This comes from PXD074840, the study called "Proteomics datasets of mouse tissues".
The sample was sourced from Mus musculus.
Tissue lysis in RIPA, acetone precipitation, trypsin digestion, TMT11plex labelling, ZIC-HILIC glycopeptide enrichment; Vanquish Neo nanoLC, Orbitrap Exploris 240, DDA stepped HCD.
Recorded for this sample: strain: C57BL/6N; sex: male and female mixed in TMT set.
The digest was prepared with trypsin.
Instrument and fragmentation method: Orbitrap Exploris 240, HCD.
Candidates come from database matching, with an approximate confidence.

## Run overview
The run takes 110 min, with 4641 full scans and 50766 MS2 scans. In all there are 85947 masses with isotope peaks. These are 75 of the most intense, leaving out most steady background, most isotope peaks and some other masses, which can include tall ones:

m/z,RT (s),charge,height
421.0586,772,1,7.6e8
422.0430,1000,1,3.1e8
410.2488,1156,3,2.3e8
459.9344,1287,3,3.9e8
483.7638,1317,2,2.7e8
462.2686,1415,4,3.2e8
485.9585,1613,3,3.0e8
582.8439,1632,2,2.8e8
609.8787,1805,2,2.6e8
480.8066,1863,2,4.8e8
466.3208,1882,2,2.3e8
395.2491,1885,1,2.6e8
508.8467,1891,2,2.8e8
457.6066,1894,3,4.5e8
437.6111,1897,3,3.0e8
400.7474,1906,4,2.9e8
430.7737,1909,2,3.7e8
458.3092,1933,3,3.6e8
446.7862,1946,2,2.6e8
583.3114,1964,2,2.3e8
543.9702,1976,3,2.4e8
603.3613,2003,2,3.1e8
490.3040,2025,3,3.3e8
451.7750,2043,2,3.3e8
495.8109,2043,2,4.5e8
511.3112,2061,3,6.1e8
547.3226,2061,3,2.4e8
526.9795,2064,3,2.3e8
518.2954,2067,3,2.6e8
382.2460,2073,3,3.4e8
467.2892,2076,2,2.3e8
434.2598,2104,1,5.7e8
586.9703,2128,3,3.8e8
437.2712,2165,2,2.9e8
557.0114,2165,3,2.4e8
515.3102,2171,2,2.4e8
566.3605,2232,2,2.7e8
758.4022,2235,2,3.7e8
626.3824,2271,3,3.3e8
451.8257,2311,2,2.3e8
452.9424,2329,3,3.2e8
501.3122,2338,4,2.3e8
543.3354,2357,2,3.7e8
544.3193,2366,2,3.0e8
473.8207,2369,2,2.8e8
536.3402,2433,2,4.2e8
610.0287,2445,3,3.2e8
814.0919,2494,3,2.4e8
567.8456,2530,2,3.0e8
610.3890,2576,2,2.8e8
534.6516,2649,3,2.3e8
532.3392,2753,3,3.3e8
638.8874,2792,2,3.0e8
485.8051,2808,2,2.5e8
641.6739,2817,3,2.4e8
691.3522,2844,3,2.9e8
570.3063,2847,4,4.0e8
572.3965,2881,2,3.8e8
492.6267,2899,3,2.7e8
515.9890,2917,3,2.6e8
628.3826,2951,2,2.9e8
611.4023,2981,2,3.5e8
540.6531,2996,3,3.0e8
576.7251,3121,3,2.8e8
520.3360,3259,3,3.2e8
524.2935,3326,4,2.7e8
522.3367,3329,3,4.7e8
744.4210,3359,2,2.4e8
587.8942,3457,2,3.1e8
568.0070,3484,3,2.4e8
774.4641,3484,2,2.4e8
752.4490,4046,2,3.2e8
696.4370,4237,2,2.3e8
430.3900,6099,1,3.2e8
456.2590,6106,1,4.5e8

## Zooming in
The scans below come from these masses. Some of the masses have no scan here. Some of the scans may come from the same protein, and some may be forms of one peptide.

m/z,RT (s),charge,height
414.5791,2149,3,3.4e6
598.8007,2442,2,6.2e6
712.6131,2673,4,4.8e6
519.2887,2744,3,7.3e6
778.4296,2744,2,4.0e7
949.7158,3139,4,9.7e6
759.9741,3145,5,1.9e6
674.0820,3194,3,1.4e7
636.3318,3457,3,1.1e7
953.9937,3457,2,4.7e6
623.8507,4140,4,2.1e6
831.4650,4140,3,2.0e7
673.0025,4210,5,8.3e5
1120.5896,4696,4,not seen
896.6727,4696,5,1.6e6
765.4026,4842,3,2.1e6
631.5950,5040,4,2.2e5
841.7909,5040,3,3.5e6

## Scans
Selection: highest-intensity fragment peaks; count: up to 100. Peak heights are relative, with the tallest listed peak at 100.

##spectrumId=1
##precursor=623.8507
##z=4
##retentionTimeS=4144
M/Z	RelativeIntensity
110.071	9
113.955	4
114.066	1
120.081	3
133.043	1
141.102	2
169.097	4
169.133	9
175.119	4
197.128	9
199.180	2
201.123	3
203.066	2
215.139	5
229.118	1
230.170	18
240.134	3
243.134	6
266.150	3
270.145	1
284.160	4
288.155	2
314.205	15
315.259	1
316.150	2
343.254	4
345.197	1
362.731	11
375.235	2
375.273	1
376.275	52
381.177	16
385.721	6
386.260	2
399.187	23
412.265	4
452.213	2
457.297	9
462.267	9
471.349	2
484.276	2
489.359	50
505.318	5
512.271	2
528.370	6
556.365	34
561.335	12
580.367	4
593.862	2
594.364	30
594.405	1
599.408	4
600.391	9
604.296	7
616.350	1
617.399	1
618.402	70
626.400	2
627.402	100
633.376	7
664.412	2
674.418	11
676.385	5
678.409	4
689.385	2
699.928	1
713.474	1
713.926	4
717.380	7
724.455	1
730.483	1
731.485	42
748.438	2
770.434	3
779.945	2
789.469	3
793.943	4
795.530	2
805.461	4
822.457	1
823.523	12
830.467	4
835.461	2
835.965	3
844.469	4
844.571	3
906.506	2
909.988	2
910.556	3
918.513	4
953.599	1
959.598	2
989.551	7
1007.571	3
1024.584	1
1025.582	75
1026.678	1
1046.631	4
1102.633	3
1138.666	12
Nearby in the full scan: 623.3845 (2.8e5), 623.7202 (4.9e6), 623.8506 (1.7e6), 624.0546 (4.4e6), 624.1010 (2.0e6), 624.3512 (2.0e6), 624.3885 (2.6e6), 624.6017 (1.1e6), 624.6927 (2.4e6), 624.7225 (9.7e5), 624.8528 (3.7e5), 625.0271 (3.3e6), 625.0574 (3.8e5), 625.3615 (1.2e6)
What each peak is:
- y1, 175.119
- y3, 375.235
- y4, 462.267
- y5, 561.335
- y6, 674.418
- y7, 805.461
- y8, 906.506
- b1, 345.197
- b4, 604.296
- b5, 717.380
- b6, 830.467
- b7^2, 594.364
- b9^2, 678.409
- b10^2, 713.926
- b11^2, 793.943
- b12^2, 844.469
- b13^2, 909.988
- b12-H2O^2, 835.461
- a5, 689.385
- Imm-C(cam), 133.043
- tag ion, 230.170
- b12-H2O^2 13C, 835.965
Interpretation: [TMT6plex]-DMAGLLK[TMT6plex]PAAC[Carbamidomethyl]TMLVSSLR
ID confidence: probable, 90%
From: Pyruvate carboxylase, mitochondrial (Pc, Q05920)
Apparently also in the isolation window: [TMT6plex]-LNVAPVSDIIEIK[TMT6plex]/3 at m/z 623.72, with y1 376.275, b2 457.297, y2 489.359, b3 556.365, y3 618.402, b4 627.402, b5 724.455, y4 731.485, b6 823.523, y5 844.571, b7 910.556, y6 959.598, b8 1025.582, y7 1046.631, b9 1138.666

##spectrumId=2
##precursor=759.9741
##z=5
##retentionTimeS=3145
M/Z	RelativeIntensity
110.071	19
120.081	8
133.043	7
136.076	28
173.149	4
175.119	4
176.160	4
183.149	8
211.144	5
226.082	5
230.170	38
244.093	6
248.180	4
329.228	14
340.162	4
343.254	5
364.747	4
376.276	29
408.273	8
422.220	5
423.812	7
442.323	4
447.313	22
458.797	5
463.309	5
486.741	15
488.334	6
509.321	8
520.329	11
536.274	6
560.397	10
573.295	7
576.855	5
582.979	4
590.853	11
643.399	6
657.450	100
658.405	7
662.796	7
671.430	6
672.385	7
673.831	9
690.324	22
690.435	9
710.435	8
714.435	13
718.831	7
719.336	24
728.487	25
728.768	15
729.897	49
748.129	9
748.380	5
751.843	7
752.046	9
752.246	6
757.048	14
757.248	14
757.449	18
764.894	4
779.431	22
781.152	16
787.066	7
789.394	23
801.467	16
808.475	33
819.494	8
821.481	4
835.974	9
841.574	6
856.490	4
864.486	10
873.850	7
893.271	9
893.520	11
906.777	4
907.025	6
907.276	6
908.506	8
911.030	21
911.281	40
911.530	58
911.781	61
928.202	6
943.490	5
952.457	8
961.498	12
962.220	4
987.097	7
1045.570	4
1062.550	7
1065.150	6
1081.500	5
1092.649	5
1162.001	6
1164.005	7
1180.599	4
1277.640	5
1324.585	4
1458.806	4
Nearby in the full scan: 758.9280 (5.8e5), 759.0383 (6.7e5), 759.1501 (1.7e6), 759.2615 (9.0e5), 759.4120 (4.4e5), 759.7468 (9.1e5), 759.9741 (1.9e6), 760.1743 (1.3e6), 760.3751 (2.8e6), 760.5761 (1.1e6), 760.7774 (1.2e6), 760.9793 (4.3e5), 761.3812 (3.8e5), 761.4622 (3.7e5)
What each peak is:
- y1, 376.276
- y2, 463.309
- y3, 520.329
- y5, 690.435
- y6, 821.481
- y7, 908.506
- y8, 1045.570
- y12^2, 764.894
- y20^3, 787.066
- b5, 690.324
- b6, 789.394
- b7, 952.457
- b8, 1081.500
- b10, 1324.585
- Imm-H, 110.071
- Imm-F, 120.081
- Imm-Y, 136.076
- tag ion, 230.170
Interpretation: [TMT6plex]-SGNSDVYENEIPGGQYTNLHFQAHSMGLGSK[TMT6plex]
ID confidence: probable, 90%
From: Pyruvate carboxylase, mitochondrial (Pc, Q05920)

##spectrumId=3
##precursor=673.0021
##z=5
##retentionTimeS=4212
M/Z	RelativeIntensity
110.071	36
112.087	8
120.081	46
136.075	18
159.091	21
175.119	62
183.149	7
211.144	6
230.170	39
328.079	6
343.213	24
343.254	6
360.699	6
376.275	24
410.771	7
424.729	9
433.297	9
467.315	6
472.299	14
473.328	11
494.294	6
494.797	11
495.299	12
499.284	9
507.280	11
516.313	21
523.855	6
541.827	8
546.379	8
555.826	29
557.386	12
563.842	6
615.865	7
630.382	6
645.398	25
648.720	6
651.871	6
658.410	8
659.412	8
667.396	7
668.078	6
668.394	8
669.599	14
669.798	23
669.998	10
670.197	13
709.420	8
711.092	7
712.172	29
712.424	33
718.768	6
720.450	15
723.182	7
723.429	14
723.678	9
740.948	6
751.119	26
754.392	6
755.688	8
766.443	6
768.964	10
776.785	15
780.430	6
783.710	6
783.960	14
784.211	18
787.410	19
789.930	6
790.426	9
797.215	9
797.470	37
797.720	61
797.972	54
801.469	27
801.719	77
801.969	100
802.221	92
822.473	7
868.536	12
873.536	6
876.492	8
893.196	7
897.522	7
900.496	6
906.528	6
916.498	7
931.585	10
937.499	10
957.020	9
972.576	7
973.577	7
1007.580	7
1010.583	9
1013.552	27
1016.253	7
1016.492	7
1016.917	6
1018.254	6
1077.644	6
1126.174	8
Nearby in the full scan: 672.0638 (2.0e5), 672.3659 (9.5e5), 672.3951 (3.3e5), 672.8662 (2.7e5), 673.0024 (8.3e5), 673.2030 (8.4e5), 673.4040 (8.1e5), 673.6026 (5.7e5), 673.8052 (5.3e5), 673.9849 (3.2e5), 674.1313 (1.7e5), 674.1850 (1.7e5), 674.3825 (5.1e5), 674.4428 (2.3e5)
What each peak is:
- y1, 175.119
- y4, 516.313
- y8^2, 615.865
- y12^2, 972.576
- y12^3, 648.720
- y14^2, 1077.644
- y14^3, 718.768
- y15^2, 1126.174
- y15^3, 751.119
- b1, 343.254
- b2, 472.299
- b4^2, 343.213
- b8^2, 499.284
- b9^2, 555.826
- b12^2, 709.420
- b13^2, 766.443
- b15^3, 668.078
- b16^3, 711.092
- b4-NH3, 668.394
- b6-NH3, 822.473
- prec-NH3^5, 669.599
- Imm-R-NH3, 112.087
- tag ion, 230.170
- prec-NH3^5 13C, 669.798
- prec-NH3^5 13C2, 669.998
- prec-NH3^5 13C3, 670.197
Interpretation: [TMT6plex]-IEGRPGASLPPLNLK[TMT6plex]ELEK[TMT6plex]DLIDR
ID confidence: confident, 99%
From: Pyruvate carboxylase, mitochondrial (Pc, Q05920)

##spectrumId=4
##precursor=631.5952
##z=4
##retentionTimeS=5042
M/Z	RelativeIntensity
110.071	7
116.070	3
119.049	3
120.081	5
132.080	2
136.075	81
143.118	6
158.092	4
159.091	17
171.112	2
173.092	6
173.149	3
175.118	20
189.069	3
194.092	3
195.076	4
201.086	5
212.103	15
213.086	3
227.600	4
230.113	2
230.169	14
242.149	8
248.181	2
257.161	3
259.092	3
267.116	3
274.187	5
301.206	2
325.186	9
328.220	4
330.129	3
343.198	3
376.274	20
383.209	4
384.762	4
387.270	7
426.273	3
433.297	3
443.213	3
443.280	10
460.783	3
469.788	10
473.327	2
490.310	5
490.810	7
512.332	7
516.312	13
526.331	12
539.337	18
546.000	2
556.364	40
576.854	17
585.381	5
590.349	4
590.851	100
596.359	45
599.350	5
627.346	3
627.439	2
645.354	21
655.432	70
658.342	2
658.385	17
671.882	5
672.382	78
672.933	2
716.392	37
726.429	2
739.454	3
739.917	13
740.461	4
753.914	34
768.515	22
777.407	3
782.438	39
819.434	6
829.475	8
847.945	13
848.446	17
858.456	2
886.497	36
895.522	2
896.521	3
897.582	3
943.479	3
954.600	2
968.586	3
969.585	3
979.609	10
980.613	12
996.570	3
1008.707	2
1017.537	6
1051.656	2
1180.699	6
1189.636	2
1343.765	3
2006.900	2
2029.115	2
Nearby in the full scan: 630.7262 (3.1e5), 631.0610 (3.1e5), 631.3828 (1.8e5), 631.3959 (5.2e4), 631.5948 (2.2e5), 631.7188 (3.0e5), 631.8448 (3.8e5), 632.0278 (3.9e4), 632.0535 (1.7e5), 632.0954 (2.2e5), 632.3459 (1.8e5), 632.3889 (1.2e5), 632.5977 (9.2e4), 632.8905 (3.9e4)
What each peak is:
- y1, 175.118
- y2, 274.187
- y3, 387.270
- y4, 516.312
- y5, 645.354
- y6, 716.392
- y7, 829.475
- y8, 886.497
- y9, 1017.537
- b3^2, 426.273
- b4^2, 469.788
- b5, 1051.656
- b5^2, 526.331
- b6, 1180.699
- b6^2, 590.851
- b7, 1343.765
- b7^2, 672.382
- b8^2, 753.914
- b9^2, 819.434
- b10^2, 847.945
- y1-NH3, 158.092
- y2-NH3, 257.161
- b4-H2O^2, 460.783
- GL-CO internal, 143.118
- GL internal, 171.112
- AE-CO internal, 173.092
- MG internal, 189.069
- AE internal, 201.086
- GLA internal, 242.149
- EE internal, 259.092
- AEE internal, 330.129
- LAEE internal, 443.213
- Imm-Y, 136.075
- tag ion, 230.169
- b10^2 13C, 848.446
Interpretation: [TMT6plex]-TK[TMT6plex]YSLEYYMGLAEELVR
ID confidence: confident, 99%
From: Pyruvate carboxylase, mitochondrial (Pc, Q05920)
Apparently also in the isolation window: [TMT6plex]-AAALVLQTIWGYK[TMT6plex]/3 at m/z 631.38, with y1 376.274, b3 443.280, y2 539.337, b4 556.364, y3 596.359, b5 655.432, b6 768.515, y4 782.438, y5 895.522, y6 996.570

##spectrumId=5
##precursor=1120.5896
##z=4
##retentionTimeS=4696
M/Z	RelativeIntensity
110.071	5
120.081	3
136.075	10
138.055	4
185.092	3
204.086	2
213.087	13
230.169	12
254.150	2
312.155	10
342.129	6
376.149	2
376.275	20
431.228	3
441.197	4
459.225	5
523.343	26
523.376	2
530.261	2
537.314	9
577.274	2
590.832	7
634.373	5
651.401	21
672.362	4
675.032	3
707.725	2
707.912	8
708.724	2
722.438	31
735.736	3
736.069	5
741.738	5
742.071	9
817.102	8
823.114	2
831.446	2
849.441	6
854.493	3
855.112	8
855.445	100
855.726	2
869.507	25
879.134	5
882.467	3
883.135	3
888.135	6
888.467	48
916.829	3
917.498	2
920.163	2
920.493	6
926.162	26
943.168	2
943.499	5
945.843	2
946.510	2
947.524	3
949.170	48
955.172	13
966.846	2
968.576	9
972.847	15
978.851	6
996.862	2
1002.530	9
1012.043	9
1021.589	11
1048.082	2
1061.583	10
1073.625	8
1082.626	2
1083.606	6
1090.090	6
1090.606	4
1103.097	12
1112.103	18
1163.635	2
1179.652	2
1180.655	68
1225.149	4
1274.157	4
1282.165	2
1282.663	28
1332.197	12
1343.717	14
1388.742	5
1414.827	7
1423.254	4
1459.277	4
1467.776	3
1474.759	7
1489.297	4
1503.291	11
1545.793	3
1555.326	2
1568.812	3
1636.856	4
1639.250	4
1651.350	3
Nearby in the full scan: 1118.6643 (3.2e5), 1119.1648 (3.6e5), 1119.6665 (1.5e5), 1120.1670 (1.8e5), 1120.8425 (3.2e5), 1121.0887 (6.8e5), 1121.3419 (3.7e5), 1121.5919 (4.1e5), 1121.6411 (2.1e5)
What each peak is:
- y1, 376.275
- y2, 523.343
- y3, 651.401
- y4, 722.438
- y5, 869.507
- y6, 968.576
- y7, 1083.606
- y8, 1180.655
- y8^2, 590.832
- y9, 1343.717
- y9^2, 672.362
- y10, 1474.759
- y11, 1545.793
- b5, 1073.625
- b5^2, 537.314
- b8, 1414.827
- b8^2, 707.912
- b10^2, 854.493
- b12^2, 947.524
- b13^2, 1012.043
- b13^3, 675.032
- b14^2, 1061.583
- b15^2, 1112.103
- b15^3, 741.738
- b17^2, 1225.149
- b17^3, 817.102
- b18^2, 1282.663
- b18^3, 855.445
- b19^2, 1332.197
- b19^3, 888.467
- b20^2, 1388.742
- b20^3, 926.162
- b21^3, 955.172
- b22^2, 1467.776
- b22^3, 978.851
- b23^2, 1503.291
- b23^3, 1002.530
- b24^2, 1568.812
- y3-NH3, 634.373
- y8-NH3, 1163.635
- b15-H2O^2, 1103.097
- b18-NH3^2, 1274.157
- b21-H2O^2, 1423.254
- PD-CO internal, 185.092
- PD internal, 213.087
- PDV internal, 312.155
- PED internal, 342.129
- YPD internal, 376.149
- PEDV internal, 441.197
- PDVF internal, 459.225
- PDVFA internal, 530.261
- Imm-H, 110.071
- Imm-F, 120.081
- Imm-Y, 136.075
- tag ion, 230.169
- b15^3 13C, 742.071
Interpretation: [TMT6plex]-ELEK[TMT6plex]DLIDRHGEEVTPEDVLSAAMYPDVFAQFK[TMT6plex]
ID confidence: confident, 99%
From: Pyruvate carboxylase, mitochondrial (Pc, Q05920)

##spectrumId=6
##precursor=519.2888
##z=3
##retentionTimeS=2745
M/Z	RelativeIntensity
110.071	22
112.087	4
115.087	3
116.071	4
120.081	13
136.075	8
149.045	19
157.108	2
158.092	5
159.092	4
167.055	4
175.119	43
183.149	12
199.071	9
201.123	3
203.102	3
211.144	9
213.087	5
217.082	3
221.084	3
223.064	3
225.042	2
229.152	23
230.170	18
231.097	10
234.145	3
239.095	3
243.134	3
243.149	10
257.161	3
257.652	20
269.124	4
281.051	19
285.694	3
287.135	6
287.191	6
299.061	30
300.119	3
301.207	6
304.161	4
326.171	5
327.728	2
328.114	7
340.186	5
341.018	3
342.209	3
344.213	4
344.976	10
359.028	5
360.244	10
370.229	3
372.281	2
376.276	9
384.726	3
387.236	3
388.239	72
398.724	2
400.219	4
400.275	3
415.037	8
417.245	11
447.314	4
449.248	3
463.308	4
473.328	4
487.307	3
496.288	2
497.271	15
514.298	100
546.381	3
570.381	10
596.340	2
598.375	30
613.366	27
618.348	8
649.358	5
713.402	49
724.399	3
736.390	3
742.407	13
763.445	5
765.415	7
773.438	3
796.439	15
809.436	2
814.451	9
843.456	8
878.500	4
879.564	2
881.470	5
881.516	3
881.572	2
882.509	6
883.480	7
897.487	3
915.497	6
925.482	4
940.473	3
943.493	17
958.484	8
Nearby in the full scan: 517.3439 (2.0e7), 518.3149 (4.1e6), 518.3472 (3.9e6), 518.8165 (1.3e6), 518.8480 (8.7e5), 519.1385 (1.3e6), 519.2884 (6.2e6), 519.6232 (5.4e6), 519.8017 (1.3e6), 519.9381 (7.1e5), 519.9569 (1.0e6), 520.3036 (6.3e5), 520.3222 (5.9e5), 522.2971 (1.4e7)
What each peak is:
- y1, 175.119
- y2, 304.161
- y3, 417.245
- y4, 514.298
- y4^2, 257.652
- y5, 613.366
- y6, 742.407
- y7, 843.456
- y8, 958.484
- b1, 287.191
- b2, 388.239
- b4, 598.375
- b5, 713.402
- b6, 814.451
- b7, 943.493
- y1-H2O, 157.108
- y1-NH3, 158.092
- y2-NH3, 287.135
- y3-NH3, 400.219
- y4-H2O, 496.288
- y4-NH3, 497.271
- y5-NH3, 596.340
- y6-H2O, 724.399
- y8-H2O, 940.473
- b2-H2O, 370.229
- b6-H2O, 796.439
- b7-H2O, 925.482
- a2, 360.244
- a4, 570.381
- a7, 915.497
- PL-CO internal, 183.149
- DT-H2O internal, 199.071
- TE-CO internal, 203.102
- PL internal, 211.144
- TE-H2O internal, 213.087
- DT internal, 217.082
- TE internal, 231.097
- LE internal, 243.134
- PLD internal, 326.171
- PLE internal, 340.186
- Imm-R-NH3, 112.087
- tag ion, 230.170
Interpretation: [TMT6plex]-GTPLDTEVPLER
ID confidence: confident, 99%
From: Pyruvate carboxylase, mitochondrial (Pc, Q05920)

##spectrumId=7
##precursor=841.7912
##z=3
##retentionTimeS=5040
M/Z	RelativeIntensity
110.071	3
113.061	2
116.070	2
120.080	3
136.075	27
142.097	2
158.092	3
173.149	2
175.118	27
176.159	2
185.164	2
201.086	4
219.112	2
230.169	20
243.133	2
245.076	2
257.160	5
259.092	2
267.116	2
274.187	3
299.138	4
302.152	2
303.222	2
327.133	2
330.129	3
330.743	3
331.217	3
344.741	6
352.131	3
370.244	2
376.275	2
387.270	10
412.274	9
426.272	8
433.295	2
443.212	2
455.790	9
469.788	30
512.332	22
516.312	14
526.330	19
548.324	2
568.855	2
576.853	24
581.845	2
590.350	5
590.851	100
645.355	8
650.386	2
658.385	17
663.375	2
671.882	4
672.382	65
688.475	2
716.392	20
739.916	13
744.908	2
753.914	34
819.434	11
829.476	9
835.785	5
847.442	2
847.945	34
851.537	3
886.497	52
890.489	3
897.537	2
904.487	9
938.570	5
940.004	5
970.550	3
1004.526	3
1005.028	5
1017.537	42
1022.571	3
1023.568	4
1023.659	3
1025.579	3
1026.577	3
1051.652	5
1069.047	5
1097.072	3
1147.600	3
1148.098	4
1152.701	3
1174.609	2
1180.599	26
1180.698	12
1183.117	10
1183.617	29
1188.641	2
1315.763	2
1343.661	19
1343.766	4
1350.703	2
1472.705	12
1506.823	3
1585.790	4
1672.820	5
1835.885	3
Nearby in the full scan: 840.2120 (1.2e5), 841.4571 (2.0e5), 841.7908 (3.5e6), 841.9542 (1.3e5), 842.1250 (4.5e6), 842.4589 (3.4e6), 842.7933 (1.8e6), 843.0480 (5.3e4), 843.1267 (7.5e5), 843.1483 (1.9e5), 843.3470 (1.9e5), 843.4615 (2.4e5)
The same neutral mass as scan 4, in a different charge state and at about the same time. Shared peaks include scan 4's y2, y3, y4, y5, y6, y7, y8 and y9.
What each peak is:
- y1, 175.118
- y2, 274.187
- y3, 387.270
- y4, 516.312
- y5, 645.355
- y6, 716.392
- y7, 829.476
- y8, 886.497
- y9, 1017.537
- y10, 1180.599
- y11, 1343.661
- y12, 1472.705
- y13, 1585.790
- y14, 1672.820
- y15, 1835.885
- y16^2, 1097.072
- b1, 331.217
- b2, 688.475
- b2^2, 344.741
- b3, 851.537
- b3^2, 426.272
- b4, 938.570
- b4^2, 469.788
- b5, 1051.652
- b5^2, 526.330
- b6, 1180.698
- b6^2, 590.851
- b7, 1343.766
- b7^2, 672.382
- b8, 1506.823
- b8^2, 753.914
- b9^2, 819.434
- b10^2, 847.945
- b11^2, 904.487
- b12^2, 940.004
- b13^2, 1004.526
- b14^2, 1069.047
- y1-NH3, 158.092
- y2-NH3, 257.160
- y3-NH3, 370.244
- b6-H2O^2, 581.845
- b7-H2O^2, 663.375
- b8-H2O^2, 744.908
- a1, 303.222
- a5, 1023.659
- a6, 1152.701
- a7, 1315.763
- prec-H2O^3, 835.785
- AE internal, 201.086
- LE internal, 243.133
- EE internal, 259.092
- YY-CO internal, 299.138
- MGL internal, 302.152
- YY internal, 327.133
- AEE internal, 330.129
- YMG internal, 352.131
- LAEE internal, 443.212
- Imm-Y, 136.075
- tag ion, 230.169
- b13^2 13C, 1005.028
Interpretation: [TMT6plex]-TK[TMT6plex]YSLEYYMGLAEELVR
ID confidence: confident, 99%
From: Pyruvate carboxylase, mitochondrial (Pc, Q05920)

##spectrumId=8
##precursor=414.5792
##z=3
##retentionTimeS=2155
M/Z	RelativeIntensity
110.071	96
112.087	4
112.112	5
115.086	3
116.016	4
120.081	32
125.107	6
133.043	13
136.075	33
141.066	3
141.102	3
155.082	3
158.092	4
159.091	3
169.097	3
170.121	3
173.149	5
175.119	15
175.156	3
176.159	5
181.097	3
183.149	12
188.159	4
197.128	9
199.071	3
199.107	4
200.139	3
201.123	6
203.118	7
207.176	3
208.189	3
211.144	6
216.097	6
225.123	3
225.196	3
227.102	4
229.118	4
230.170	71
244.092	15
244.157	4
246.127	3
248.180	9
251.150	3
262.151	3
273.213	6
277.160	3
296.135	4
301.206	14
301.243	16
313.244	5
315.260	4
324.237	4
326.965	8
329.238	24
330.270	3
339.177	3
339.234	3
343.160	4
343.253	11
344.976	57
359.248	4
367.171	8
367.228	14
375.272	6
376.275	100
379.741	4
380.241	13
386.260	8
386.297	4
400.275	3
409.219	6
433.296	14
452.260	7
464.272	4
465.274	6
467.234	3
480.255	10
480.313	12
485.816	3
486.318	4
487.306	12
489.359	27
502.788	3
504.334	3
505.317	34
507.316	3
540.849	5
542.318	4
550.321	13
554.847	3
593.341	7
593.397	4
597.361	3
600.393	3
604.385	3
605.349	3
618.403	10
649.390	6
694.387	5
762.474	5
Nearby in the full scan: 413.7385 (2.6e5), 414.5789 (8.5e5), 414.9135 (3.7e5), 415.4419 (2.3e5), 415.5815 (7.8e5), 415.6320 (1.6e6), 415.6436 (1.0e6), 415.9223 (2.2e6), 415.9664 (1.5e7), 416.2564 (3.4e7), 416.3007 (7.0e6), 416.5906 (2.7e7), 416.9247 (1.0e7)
What each peak is:
- y1, 376.275
- y2, 489.359
- y3, 649.390
- y4, 762.474
- b4, 367.171
- b5, 480.255
- b6, 593.341
- y1-NH3, 359.248
- a4, 339.177
- a5, 452.260
- GTH internal, 296.135
- GTHI internal, 409.219
- Imm-H, 110.071
- Imm-C(cam), 133.043
- tag ion, 230.170
Interpretation: AGTHILC[Carbamidomethyl]IK[TMT6plex]
ID confidence: confident, 98%
From: Pyruvate carboxylase, mitochondrial (Pc, Q05920)

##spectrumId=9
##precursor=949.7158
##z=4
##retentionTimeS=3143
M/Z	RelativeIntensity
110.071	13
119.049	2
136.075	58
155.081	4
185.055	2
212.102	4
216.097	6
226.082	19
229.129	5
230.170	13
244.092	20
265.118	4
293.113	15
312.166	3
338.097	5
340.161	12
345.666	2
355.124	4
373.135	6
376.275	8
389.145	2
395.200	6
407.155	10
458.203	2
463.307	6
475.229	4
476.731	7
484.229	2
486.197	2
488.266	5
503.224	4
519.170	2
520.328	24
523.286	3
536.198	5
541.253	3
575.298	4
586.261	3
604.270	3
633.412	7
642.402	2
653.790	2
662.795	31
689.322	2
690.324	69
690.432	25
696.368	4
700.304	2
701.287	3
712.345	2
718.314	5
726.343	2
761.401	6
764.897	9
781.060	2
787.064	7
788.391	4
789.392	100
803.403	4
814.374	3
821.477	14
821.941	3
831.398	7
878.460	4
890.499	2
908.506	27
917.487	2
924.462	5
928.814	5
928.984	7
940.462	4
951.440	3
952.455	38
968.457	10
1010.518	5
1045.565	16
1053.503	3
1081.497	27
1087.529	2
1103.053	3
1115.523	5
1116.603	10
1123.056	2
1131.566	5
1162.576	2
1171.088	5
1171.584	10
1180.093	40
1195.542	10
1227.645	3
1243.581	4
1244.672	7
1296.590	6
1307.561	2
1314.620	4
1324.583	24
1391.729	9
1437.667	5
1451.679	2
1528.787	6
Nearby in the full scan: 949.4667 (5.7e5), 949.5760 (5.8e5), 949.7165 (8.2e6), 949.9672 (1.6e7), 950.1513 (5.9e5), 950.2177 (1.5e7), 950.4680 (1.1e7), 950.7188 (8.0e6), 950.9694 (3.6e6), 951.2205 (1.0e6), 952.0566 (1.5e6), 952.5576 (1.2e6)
Same neutral mass as scan 2, in a different charge state and at about the same time. Recurring here: that scan's y2, y3, y5, y6, y7, y8, y12^2 and y20^3.
What each peak is:
- y1, 376.275
- y2, 463.307
- y3, 520.328
- y4, 633.412
- y5, 690.432
- y6, 821.477
- y7, 908.506
- y8, 1045.565
- y8^2, 523.286
- y9, 1116.603
- y11, 1391.729
- y11^2, 696.368
- y12, 1528.787
- y12^2, 764.897
- y14^2, 878.460
- y15^2, 928.984
- y16^2, 1010.518
- y18^2, 1103.053
- y19^2, 1131.566
- y20^2, 1180.093
- y20^3, 787.064
- b3, 488.266
- b4, 575.298
- b5, 690.324
- b6, 789.392
- b7, 952.455
- b8, 1081.497
- b9, 1195.542
- b10, 1324.583
- b11, 1437.667
- y7-H2O, 890.499
- y10-NH3, 1227.645
- y19-NH3^2, 1123.056
- y20-H2O^2, 1171.088
- y20-NH3^2, 1171.584
- b10-NH3, 1307.561
- a6, 761.401
- a7, 924.462
- a8, 1053.503
- a10, 1296.590
- PG internal, 155.081
- PGG internal, 212.102
- TN internal, 216.097
- EN-H2O internal, 226.082
- EN internal, 244.092
- YT internal, 265.118
- YE internal, 293.113
- PGGQ internal, 340.161
- ENE-H2O internal, 355.124
- ENE internal, 373.135
- YEN-H2O internal, 389.145
- YEN internal, 407.155
- HFQA internal, 484.229
- PGGQY internal, 503.224
- YENE internal, 536.198
- PGGQYT internal, 604.270
- Imm-H, 110.071
- Imm-Y, 136.075
- tag ion, 230.170
Interpretation: [TMT6plex]-SGNSDVYENEIPGGQYTNLHFQAHSMGLGSK[TMT6plex]
ID confidence: confident, 99%
From: Pyruvate carboxylase, mitochondrial (Pc, Q05920)

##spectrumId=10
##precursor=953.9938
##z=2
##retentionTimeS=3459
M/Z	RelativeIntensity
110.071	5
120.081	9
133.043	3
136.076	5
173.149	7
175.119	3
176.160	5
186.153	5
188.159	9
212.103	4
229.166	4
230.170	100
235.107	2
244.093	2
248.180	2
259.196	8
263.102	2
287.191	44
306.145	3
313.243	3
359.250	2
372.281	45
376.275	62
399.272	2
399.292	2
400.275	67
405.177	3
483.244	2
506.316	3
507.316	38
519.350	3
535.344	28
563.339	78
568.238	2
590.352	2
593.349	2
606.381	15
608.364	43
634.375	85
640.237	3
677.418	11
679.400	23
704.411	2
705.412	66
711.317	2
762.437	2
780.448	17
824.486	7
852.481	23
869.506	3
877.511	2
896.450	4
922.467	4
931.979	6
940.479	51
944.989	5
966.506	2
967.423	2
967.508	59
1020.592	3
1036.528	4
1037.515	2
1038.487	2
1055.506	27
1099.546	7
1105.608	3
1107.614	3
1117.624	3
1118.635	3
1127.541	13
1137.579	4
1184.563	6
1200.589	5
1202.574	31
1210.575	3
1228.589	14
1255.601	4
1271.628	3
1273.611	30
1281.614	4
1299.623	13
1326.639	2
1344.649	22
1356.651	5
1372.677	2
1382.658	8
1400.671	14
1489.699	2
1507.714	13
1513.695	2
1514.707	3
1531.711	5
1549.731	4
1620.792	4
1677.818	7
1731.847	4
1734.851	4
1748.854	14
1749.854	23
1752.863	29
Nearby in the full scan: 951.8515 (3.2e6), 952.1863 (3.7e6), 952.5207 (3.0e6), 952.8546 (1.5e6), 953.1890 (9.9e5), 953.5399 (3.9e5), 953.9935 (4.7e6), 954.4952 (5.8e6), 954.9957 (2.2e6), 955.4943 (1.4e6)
What each peak is:
- y1, 376.275
- y2, 507.316
- y3, 608.364
- y4, 679.400
- y5, 780.448
- y6, 940.479
- y7, 1055.506
- y8, 1202.574
- y9, 1273.611
- y10, 1344.649
- y11, 1507.714
- y12, 1620.792
- b1, 287.191
- b2, 400.275
- b3, 563.339
- b4, 634.375
- b5, 705.412
- b6, 852.481
- b7, 967.508
- b8, 1127.541
- b9, 1228.589
- b10, 1299.623
- b11, 1400.671
- b12, 1531.711
- y1-NH3, 359.250
- y3-H2O, 590.352
- y5-H2O, 762.437
- y6-H2O, 922.467
- y7-NH3, 1038.487
- y8-H2O, 1184.563
- y9-H2O, 1255.601
- y10-H2O, 1326.639
- y11-H2O, 1489.699
- b9-H2O, 1210.575
- b10-H2O, 1281.614
- b11-H2O, 1382.658
- b12-H2O, 1513.695
- a1, 259.196
- a2, 372.281
- a3, 535.344
- a4, 606.381
- a5, 677.418
- a6, 824.486
- a8, 1099.546
- a9, 1200.589
- a10, 1271.628
- a11, 1372.677
- prec-H2O^2, 944.989
- YA internal, 235.107
- FD internal, 263.102
- YAA internal, 306.145
- AAFD internal, 405.177
- Imm-F, 120.081
- Imm-C(cam), 133.043
- Imm-Y, 136.076
- tag ion, 230.170
- b12-H2O 13C, 1514.707
Interpretation: [TMT6plex]-GLYAAFDC[Carbamidomethyl]TATMK[TMT6plex]
ID confidence: confident, 99%
From: Pyruvate carboxylase, mitochondrial (Pc, Q05920)

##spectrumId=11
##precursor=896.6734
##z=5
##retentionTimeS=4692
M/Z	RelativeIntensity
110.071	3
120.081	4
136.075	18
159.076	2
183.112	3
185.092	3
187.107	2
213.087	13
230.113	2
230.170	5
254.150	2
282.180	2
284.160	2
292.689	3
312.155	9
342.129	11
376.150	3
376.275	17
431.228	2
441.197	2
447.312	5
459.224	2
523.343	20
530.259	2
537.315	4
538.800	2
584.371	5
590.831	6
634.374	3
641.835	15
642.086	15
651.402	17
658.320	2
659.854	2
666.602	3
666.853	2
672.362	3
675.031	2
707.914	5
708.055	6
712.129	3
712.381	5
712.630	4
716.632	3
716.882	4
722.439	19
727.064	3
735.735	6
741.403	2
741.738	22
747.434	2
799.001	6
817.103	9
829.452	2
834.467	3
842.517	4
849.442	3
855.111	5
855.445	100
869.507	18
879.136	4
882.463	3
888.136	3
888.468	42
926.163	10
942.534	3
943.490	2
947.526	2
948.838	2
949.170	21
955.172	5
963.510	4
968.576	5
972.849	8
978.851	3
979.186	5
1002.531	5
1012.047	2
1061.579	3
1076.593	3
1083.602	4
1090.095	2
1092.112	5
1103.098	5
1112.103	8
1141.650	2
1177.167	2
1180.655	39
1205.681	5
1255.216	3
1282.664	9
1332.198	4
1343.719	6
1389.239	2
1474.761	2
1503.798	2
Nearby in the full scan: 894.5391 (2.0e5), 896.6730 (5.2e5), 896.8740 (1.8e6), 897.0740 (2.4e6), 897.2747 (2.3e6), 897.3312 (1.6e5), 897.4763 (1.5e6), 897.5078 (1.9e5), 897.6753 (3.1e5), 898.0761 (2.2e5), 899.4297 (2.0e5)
Same neutral mass as scan 5, in a different charge state and at about the same time. The peaks in common include scan 5's y5, y6, y7, y8, y8^2, y9, y9^2 and y10.
What each peak is:
- y1, 376.275
- y2, 523.343
- y3, 651.402
- y4, 722.439
- y5, 869.507
- y6, 968.576
- y7, 1083.602
- y8, 1180.655
- y8^2, 590.831
- y9, 1343.719
- y9^2, 672.362
- y10, 1474.761
- b5^2, 537.315
- b8^2, 707.914
- b12^2, 947.526
- b13^2, 1012.047
- b13^3, 675.031
- b14^2, 1061.579
- b14^3, 708.055
- b15^2, 1112.103
- b15^3, 741.738
- b17^3, 817.103
- b18^2, 1282.664
- b18^3, 855.445
- b19^2, 1332.198
- b19^3, 888.468
- b20^3, 926.163
- b21^3, 955.172
- b22^3, 978.851
- b23^3, 1002.531
- y3-NH3, 634.374
- b15-H2O^2, 1103.098
- SA internal, 159.076
- PD-CO internal, 185.092
- PD internal, 213.087
- SAA internal, 230.113
- PDV internal, 312.155
- PED internal, 342.129
- YPD internal, 376.150
- PEDV internal, 441.197
- PDVF internal, 459.224
- PDVFA internal, 530.259
- PDVFAQ internal, 658.320
- Imm-H, 110.071
- Imm-F, 120.081
- Imm-Y, 136.075
- tag ion, 230.170
- b22^3 13C, 979.186
Interpretation: [TMT6plex]-ELEK[TMT6plex]DLIDRHGEEVTPEDVLSAAMYPDVFAQFK[TMT6plex]
ID confidence: confident, 99%
From: Pyruvate carboxylase, mitochondrial (Pc, Q05920)
Apparently also in the isolation window: [TMT6plex]-VLEEELLALK[TMT6plex]SPSAEDVAGVLESYHAK[TMT6plex]/4 at m/z 897.01, with y2 447.312, y3 584.371, y4 747.434, b5 829.452, y5 834.467, b6 942.534, y6 963.510, y7 1076.593

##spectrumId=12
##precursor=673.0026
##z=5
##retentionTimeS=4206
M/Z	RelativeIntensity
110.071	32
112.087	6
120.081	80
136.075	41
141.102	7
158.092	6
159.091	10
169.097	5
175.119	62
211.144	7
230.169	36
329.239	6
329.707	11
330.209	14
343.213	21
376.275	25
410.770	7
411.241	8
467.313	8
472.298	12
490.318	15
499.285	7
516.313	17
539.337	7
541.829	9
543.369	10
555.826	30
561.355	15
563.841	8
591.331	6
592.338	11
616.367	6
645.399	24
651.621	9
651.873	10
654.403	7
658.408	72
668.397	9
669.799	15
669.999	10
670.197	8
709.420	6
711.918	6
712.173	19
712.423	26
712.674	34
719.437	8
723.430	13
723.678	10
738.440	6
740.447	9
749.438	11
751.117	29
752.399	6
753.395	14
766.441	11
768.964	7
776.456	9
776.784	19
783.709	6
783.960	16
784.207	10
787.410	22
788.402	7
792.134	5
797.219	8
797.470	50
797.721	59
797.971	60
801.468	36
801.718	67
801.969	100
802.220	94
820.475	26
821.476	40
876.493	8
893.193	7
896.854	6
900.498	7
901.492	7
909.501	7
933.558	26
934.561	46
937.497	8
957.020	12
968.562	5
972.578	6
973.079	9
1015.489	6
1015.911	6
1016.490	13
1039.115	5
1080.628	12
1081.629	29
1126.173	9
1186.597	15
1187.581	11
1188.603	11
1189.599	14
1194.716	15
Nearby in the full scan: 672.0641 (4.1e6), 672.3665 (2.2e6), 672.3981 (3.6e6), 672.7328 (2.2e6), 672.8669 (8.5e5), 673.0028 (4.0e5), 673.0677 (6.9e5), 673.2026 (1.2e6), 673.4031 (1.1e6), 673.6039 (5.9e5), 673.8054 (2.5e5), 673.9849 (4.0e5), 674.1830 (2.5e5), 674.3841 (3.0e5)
The same precursor as scan 3 and at about the same time. Shared peaks include that scan's b9^2, b12^2, b13^2, y1, y4, y12^2, y15^2 and y15^3.
What each peak is:
- y1, 175.119
- y4, 516.313
- y12^2, 972.578
- y15^2, 1126.173
- y15^3, 751.117
- b2, 472.298
- b4^2, 343.213
- b8^2, 499.285
- b9^2, 555.826
- b12^2, 709.420
- b13^2, 766.441
- y1-NH3, 158.092
- b4-NH3, 668.397
- b6-H2O, 821.476
- b6-H2O^2, 411.241
- Imm-R-NH3, 112.087
- tag ion, 230.169
- y12^2 13C, 973.079
Interpretation: [TMT6plex]-IEGRPGASLPPLNLK[TMT6plex]ELEK[TMT6plex]DLIDR
ID confidence: probable, 90%
From: Pyruvate carboxylase, mitochondrial (Pc, Q05920)

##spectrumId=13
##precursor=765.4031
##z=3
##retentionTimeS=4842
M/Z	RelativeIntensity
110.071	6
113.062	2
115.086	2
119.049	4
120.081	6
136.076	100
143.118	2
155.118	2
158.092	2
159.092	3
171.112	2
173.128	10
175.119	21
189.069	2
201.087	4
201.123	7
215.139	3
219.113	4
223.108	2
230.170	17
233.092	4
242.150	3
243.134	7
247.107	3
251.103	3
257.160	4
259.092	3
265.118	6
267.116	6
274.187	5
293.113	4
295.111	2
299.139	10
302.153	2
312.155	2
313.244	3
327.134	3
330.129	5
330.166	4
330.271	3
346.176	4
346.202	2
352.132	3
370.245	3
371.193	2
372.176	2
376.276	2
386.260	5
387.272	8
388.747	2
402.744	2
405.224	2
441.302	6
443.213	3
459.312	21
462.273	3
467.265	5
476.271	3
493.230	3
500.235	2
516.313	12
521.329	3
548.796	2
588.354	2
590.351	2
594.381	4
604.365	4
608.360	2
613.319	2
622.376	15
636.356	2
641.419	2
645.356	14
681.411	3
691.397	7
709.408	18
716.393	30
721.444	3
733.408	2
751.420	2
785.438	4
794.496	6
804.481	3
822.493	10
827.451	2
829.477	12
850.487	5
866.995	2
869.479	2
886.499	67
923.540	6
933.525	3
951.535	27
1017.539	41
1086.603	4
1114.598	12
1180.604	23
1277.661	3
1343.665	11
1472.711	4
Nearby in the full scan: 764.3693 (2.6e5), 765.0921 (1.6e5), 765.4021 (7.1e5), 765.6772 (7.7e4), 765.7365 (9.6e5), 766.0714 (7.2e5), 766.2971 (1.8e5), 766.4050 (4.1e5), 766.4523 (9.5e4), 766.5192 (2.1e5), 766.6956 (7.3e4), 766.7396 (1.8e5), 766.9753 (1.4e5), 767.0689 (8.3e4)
Against scan 4, this peptide measures about 229.16 Da lighter. Recurring here: that scan's y2, y3, y4, y5, y6, y7, y8 and y9. Shifted by that mass, divided by the ion's charge: that scan's b5 to 822.493, b6 to 951.535, b6^2 to 476.271, b7 to 1114.598.
What each peak is:
- y1, 175.119
- y2, 274.187
- y3, 387.272
- y4, 516.313
- y5, 645.356
- y6, 716.393
- y7, 829.477
- y8, 886.499
- y9, 1017.539
- y10, 1180.604
- y11, 1343.665
- y12, 1472.711
- b2, 459.312
- b3, 622.376
- b4, 709.408
- b5, 822.493
- b6, 951.535
- b6^2, 476.271
- b7, 1114.598
- b8, 1277.661
- y1-NH3, 158.092
- y2-NH3, 257.160
- y3-NH3, 370.245
- y8-NH3, 869.479
- b2-H2O, 441.302
- b3-H2O, 604.365
- b4-H2O, 691.397
- b4-H2O^2, 346.202
- b5-H2O, 804.481
- b5-H2O^2, 402.744
- b6-H2O, 933.525
- b6-H2O^2, 467.265
- b7-H2O^2, 548.796
- a3, 594.381
- a4, 681.411
- a5, 794.496
- a6, 923.540
- a7, 1086.603
- GL-CO internal, 143.118
- GL internal, 171.112
- SL-CO internal, 173.128
- MG internal, 189.069
- AE internal, 201.087
- SL internal, 201.123
- LE-CO internal, 215.139
- YS-CO internal, 223.108
- YS-H2O internal, 233.092
- GLA internal, 242.150
- LE internal, 243.134
- YS internal, 251.103
- EE internal, 259.092
- EY-CO internal, 265.118
- YM-CO internal, 267.116
- EY internal, 293.113
- YM internal, 295.111
- YY-CO internal, 299.139
- MGL internal, 302.153
- SLE-H2O internal, 312.155
- YY internal, 327.134
- AEE internal, 330.129
- SLE internal, 330.166
- YMG internal, 352.132
- GLAE internal, 371.193
- EEL internal, 372.176
- LAEE internal, 443.213
- YSLE internal, 493.230
- K[TMT6plex]Y internal, 521.329
- K[TMT6plex]YS-H2O internal, 590.351
- K[TMT6plex]YS internal, 608.360
- K[TMT6plex]YSL internal, 721.444
- Imm-Y, 136.076
- tag ion, 230.170
Interpretation: TK[TMT6plex]YSLEYYMGLAEELVR
ID confidence: confident, 99%
From: Pyruvate carboxylase, mitochondrial (Pc, Q05920)

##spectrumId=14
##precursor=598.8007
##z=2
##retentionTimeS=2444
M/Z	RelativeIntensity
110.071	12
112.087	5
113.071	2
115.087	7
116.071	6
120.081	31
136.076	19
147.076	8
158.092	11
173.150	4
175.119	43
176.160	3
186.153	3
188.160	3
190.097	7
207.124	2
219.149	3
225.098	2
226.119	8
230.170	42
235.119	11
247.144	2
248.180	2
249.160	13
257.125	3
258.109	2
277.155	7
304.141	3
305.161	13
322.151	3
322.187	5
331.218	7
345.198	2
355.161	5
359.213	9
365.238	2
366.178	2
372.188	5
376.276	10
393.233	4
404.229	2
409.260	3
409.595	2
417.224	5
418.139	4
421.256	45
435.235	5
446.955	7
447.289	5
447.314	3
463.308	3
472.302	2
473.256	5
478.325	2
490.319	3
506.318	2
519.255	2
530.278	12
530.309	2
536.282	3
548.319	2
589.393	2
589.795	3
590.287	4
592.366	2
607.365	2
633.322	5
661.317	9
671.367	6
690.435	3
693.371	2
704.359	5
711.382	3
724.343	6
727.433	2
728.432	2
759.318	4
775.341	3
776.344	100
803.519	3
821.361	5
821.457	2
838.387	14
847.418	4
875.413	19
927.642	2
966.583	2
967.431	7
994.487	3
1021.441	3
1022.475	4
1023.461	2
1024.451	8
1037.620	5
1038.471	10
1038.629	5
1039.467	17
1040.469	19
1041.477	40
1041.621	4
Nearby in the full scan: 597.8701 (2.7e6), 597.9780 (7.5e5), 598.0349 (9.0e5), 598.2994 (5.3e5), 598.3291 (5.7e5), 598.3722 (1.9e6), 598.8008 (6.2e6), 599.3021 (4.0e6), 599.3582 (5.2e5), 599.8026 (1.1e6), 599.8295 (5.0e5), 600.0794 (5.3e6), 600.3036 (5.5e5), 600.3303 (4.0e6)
What each peak is:
- y1, 175.119
- y2, 322.187
- y3, 421.256
- y4, 536.282
- y6, 724.343
- y7, 838.387
- b1, 359.213
- b2, 473.256
- b3, 530.278
- b4, 661.317
- b5, 776.344
- b6, 875.413
- b7, 1022.475
- y1-NH3, 158.092
- y2-NH3, 305.161
- y3-NH3, 404.229
- y4-NH3, 519.255
- y7-NH3, 821.361
- b5-NH3, 759.318
- a1, 331.218
- a4, 633.322
- a6, 847.418
- a7, 994.487
- prec-H2O^2, 589.795
- prec-NH3^2, 590.287
- VF-CO internal, 219.149
- VF internal, 247.144
- NGMD internal, 418.139
- Imm-R-NH3, 112.087
- Imm-F, 120.081
- tag ion, 230.170
Interpretation: [TMT6plex]-ENGMDVFR
ID confidence: confident, 99%
From: Pyruvate carboxylase, mitochondrial (Pc, Q05920)

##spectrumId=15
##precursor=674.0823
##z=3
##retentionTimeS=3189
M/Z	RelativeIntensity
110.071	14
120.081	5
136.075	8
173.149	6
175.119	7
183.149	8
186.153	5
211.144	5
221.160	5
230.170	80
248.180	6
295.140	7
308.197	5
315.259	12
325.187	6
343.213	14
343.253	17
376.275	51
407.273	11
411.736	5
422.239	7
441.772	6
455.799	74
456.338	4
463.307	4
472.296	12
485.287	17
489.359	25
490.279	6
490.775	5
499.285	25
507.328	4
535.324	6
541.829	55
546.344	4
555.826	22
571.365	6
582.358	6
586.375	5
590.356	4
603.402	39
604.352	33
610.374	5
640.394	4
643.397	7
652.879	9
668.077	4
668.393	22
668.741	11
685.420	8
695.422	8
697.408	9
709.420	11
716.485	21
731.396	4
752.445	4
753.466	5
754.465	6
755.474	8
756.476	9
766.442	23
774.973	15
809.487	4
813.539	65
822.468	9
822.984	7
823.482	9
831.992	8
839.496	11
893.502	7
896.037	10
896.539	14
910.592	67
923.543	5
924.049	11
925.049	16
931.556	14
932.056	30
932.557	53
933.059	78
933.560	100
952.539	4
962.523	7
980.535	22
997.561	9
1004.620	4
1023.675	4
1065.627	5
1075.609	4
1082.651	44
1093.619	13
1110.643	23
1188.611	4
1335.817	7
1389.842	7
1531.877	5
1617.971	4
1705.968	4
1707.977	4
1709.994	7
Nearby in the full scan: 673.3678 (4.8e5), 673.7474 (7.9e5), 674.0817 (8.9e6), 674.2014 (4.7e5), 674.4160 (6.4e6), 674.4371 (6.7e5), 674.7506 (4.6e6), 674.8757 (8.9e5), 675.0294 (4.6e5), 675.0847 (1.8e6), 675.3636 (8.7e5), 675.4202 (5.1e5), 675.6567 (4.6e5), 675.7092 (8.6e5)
Compared with scan 3, the neutral mass is about 1340.75 Da lighter. Recurring here: scan 3's b1, b2, b4^2, b8^2, b9^2, b12^2 and b13^2. Shifted by that mass, divided by the ion's charge: that scan's y14^2 to 407.273 (y5^2 here), y15^2 to 455.799 (y6^2 here).
What each peak is:
- y1, 376.275
- y2, 489.359
- y3, 603.402
- y4, 716.485
- y5, 813.539
- y5^2, 407.273
- y6, 910.592
- y6^2, 455.799
- y7, 1023.675
- y11, 1335.817
- y13^2, 774.973
- b1, 343.253
- b2, 472.296
- b4, 685.420
- b4^2, 343.213
- b6, 839.496
- b8, 997.561
- b8^2, 499.285
- b9, 1110.643
- b9^2, 555.826
- b10^2, 604.352
- b11^2, 652.879
- b12^2, 709.420
- b13, 1531.877
- b13^2, 766.442
- b14^2, 822.984
- y3-NH3, 586.375
- b4-NH3, 668.393
- b6-NH3, 822.468
- b6-NH3^2, 411.736
- b7-NH3, 893.502
- b8-NH3, 980.535
- b8-H2O^2, 490.279
- b8-NH3^2, 490.775
- b9-NH3, 1093.619
- a1, 315.259
- a9, 1082.651
- prec-H2O^3, 668.077
- LP-CO internal, 183.149
- LP internal, 211.144
- LPP internal, 308.197
- PLN internal, 325.187
- PPLN internal, 422.239
- PPLNL internal, 535.324
- tag ion, 230.170
- b14^2 13C, 823.482
Interpretation: [TMT6plex]-IEGRPGASLPPLNLK[TMT6plex]
ID confidence: confident, 99%
From: Pyruvate carboxylase, mitochondrial (Pc, Q05920)

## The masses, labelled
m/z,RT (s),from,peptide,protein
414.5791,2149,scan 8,AGTHILC[Carbamidomethyl]IK[TMT6plex],Pc
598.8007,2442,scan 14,[TMT6plex]-ENGMDVFR,Pc
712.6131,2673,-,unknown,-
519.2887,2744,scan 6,[TMT6plex]-GTPLDTEVPLER,Pc
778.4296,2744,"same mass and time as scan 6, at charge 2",[TMT6plex]-GTPLDTEVPLER,Pc
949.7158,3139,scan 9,[TMT6plex]-SGNSDVYENEIPGGQYTNLHFQAHSMGLGSK[TMT6plex],Pc
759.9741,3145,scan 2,[TMT6plex]-SGNSDVYENEIPGGQYTNLHFQAHSMGLGSK[TMT6plex],Pc
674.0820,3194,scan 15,[TMT6plex]-IEGRPGASLPPLNLK[TMT6plex],Pc
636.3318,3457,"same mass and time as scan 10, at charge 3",[TMT6plex]-GLYAAFDC[Carbamidomethyl]TATMK[TMT6plex],Pc
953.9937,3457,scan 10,[TMT6plex]-GLYAAFDC[Carbamidomethyl]TATMK[TMT6plex],Pc
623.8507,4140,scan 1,[TMT6plex]-DMAGLLK[TMT6plex]PAAC[Carbamidomethyl]TMLVSSLR,Pc
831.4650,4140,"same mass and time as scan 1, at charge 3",[TMT6plex]-DMAGLLK[TMT6plex]PAAC[Carbamidomethyl]TMLVSSLR,Pc
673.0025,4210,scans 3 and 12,[TMT6plex]-IEGRPGASLPPLNLK[TMT6plex]ELEK[TMT6plex]DLIDR,Pc
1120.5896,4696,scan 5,[TMT6plex]-ELEK[TMT6plex]DLIDRHGEEVTPEDVLSAAMYPDVFAQFK[TMT6plex],Pc
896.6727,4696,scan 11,[TMT6plex]-ELEK[TMT6plex]DLIDRHGEEVTPEDVLSAAMYPDVFAQFK[TMT6plex],Pc
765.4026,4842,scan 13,TK[TMT6plex]YSLEYYMGLAEELVR,Pc
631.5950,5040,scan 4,[TMT6plex]-TK[TMT6plex]YSLEYYMGLAEELVR,Pc
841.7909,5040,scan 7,[TMT6plex]-TK[TMT6plex]YSLEYYMGLAEELVR,Pc

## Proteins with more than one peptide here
- Scans 1, 2, 3, 4, 5, 6, 7, 8, 9, 10, 11, 12, 13, 14 and 15: 10 peptides of Pyruvate carboxylase, mitochondrial (Pc, Q05920). These scans cover residues 668-675, 716-760, 819-830, 843-886 and 974-1021 of its 1178 residues.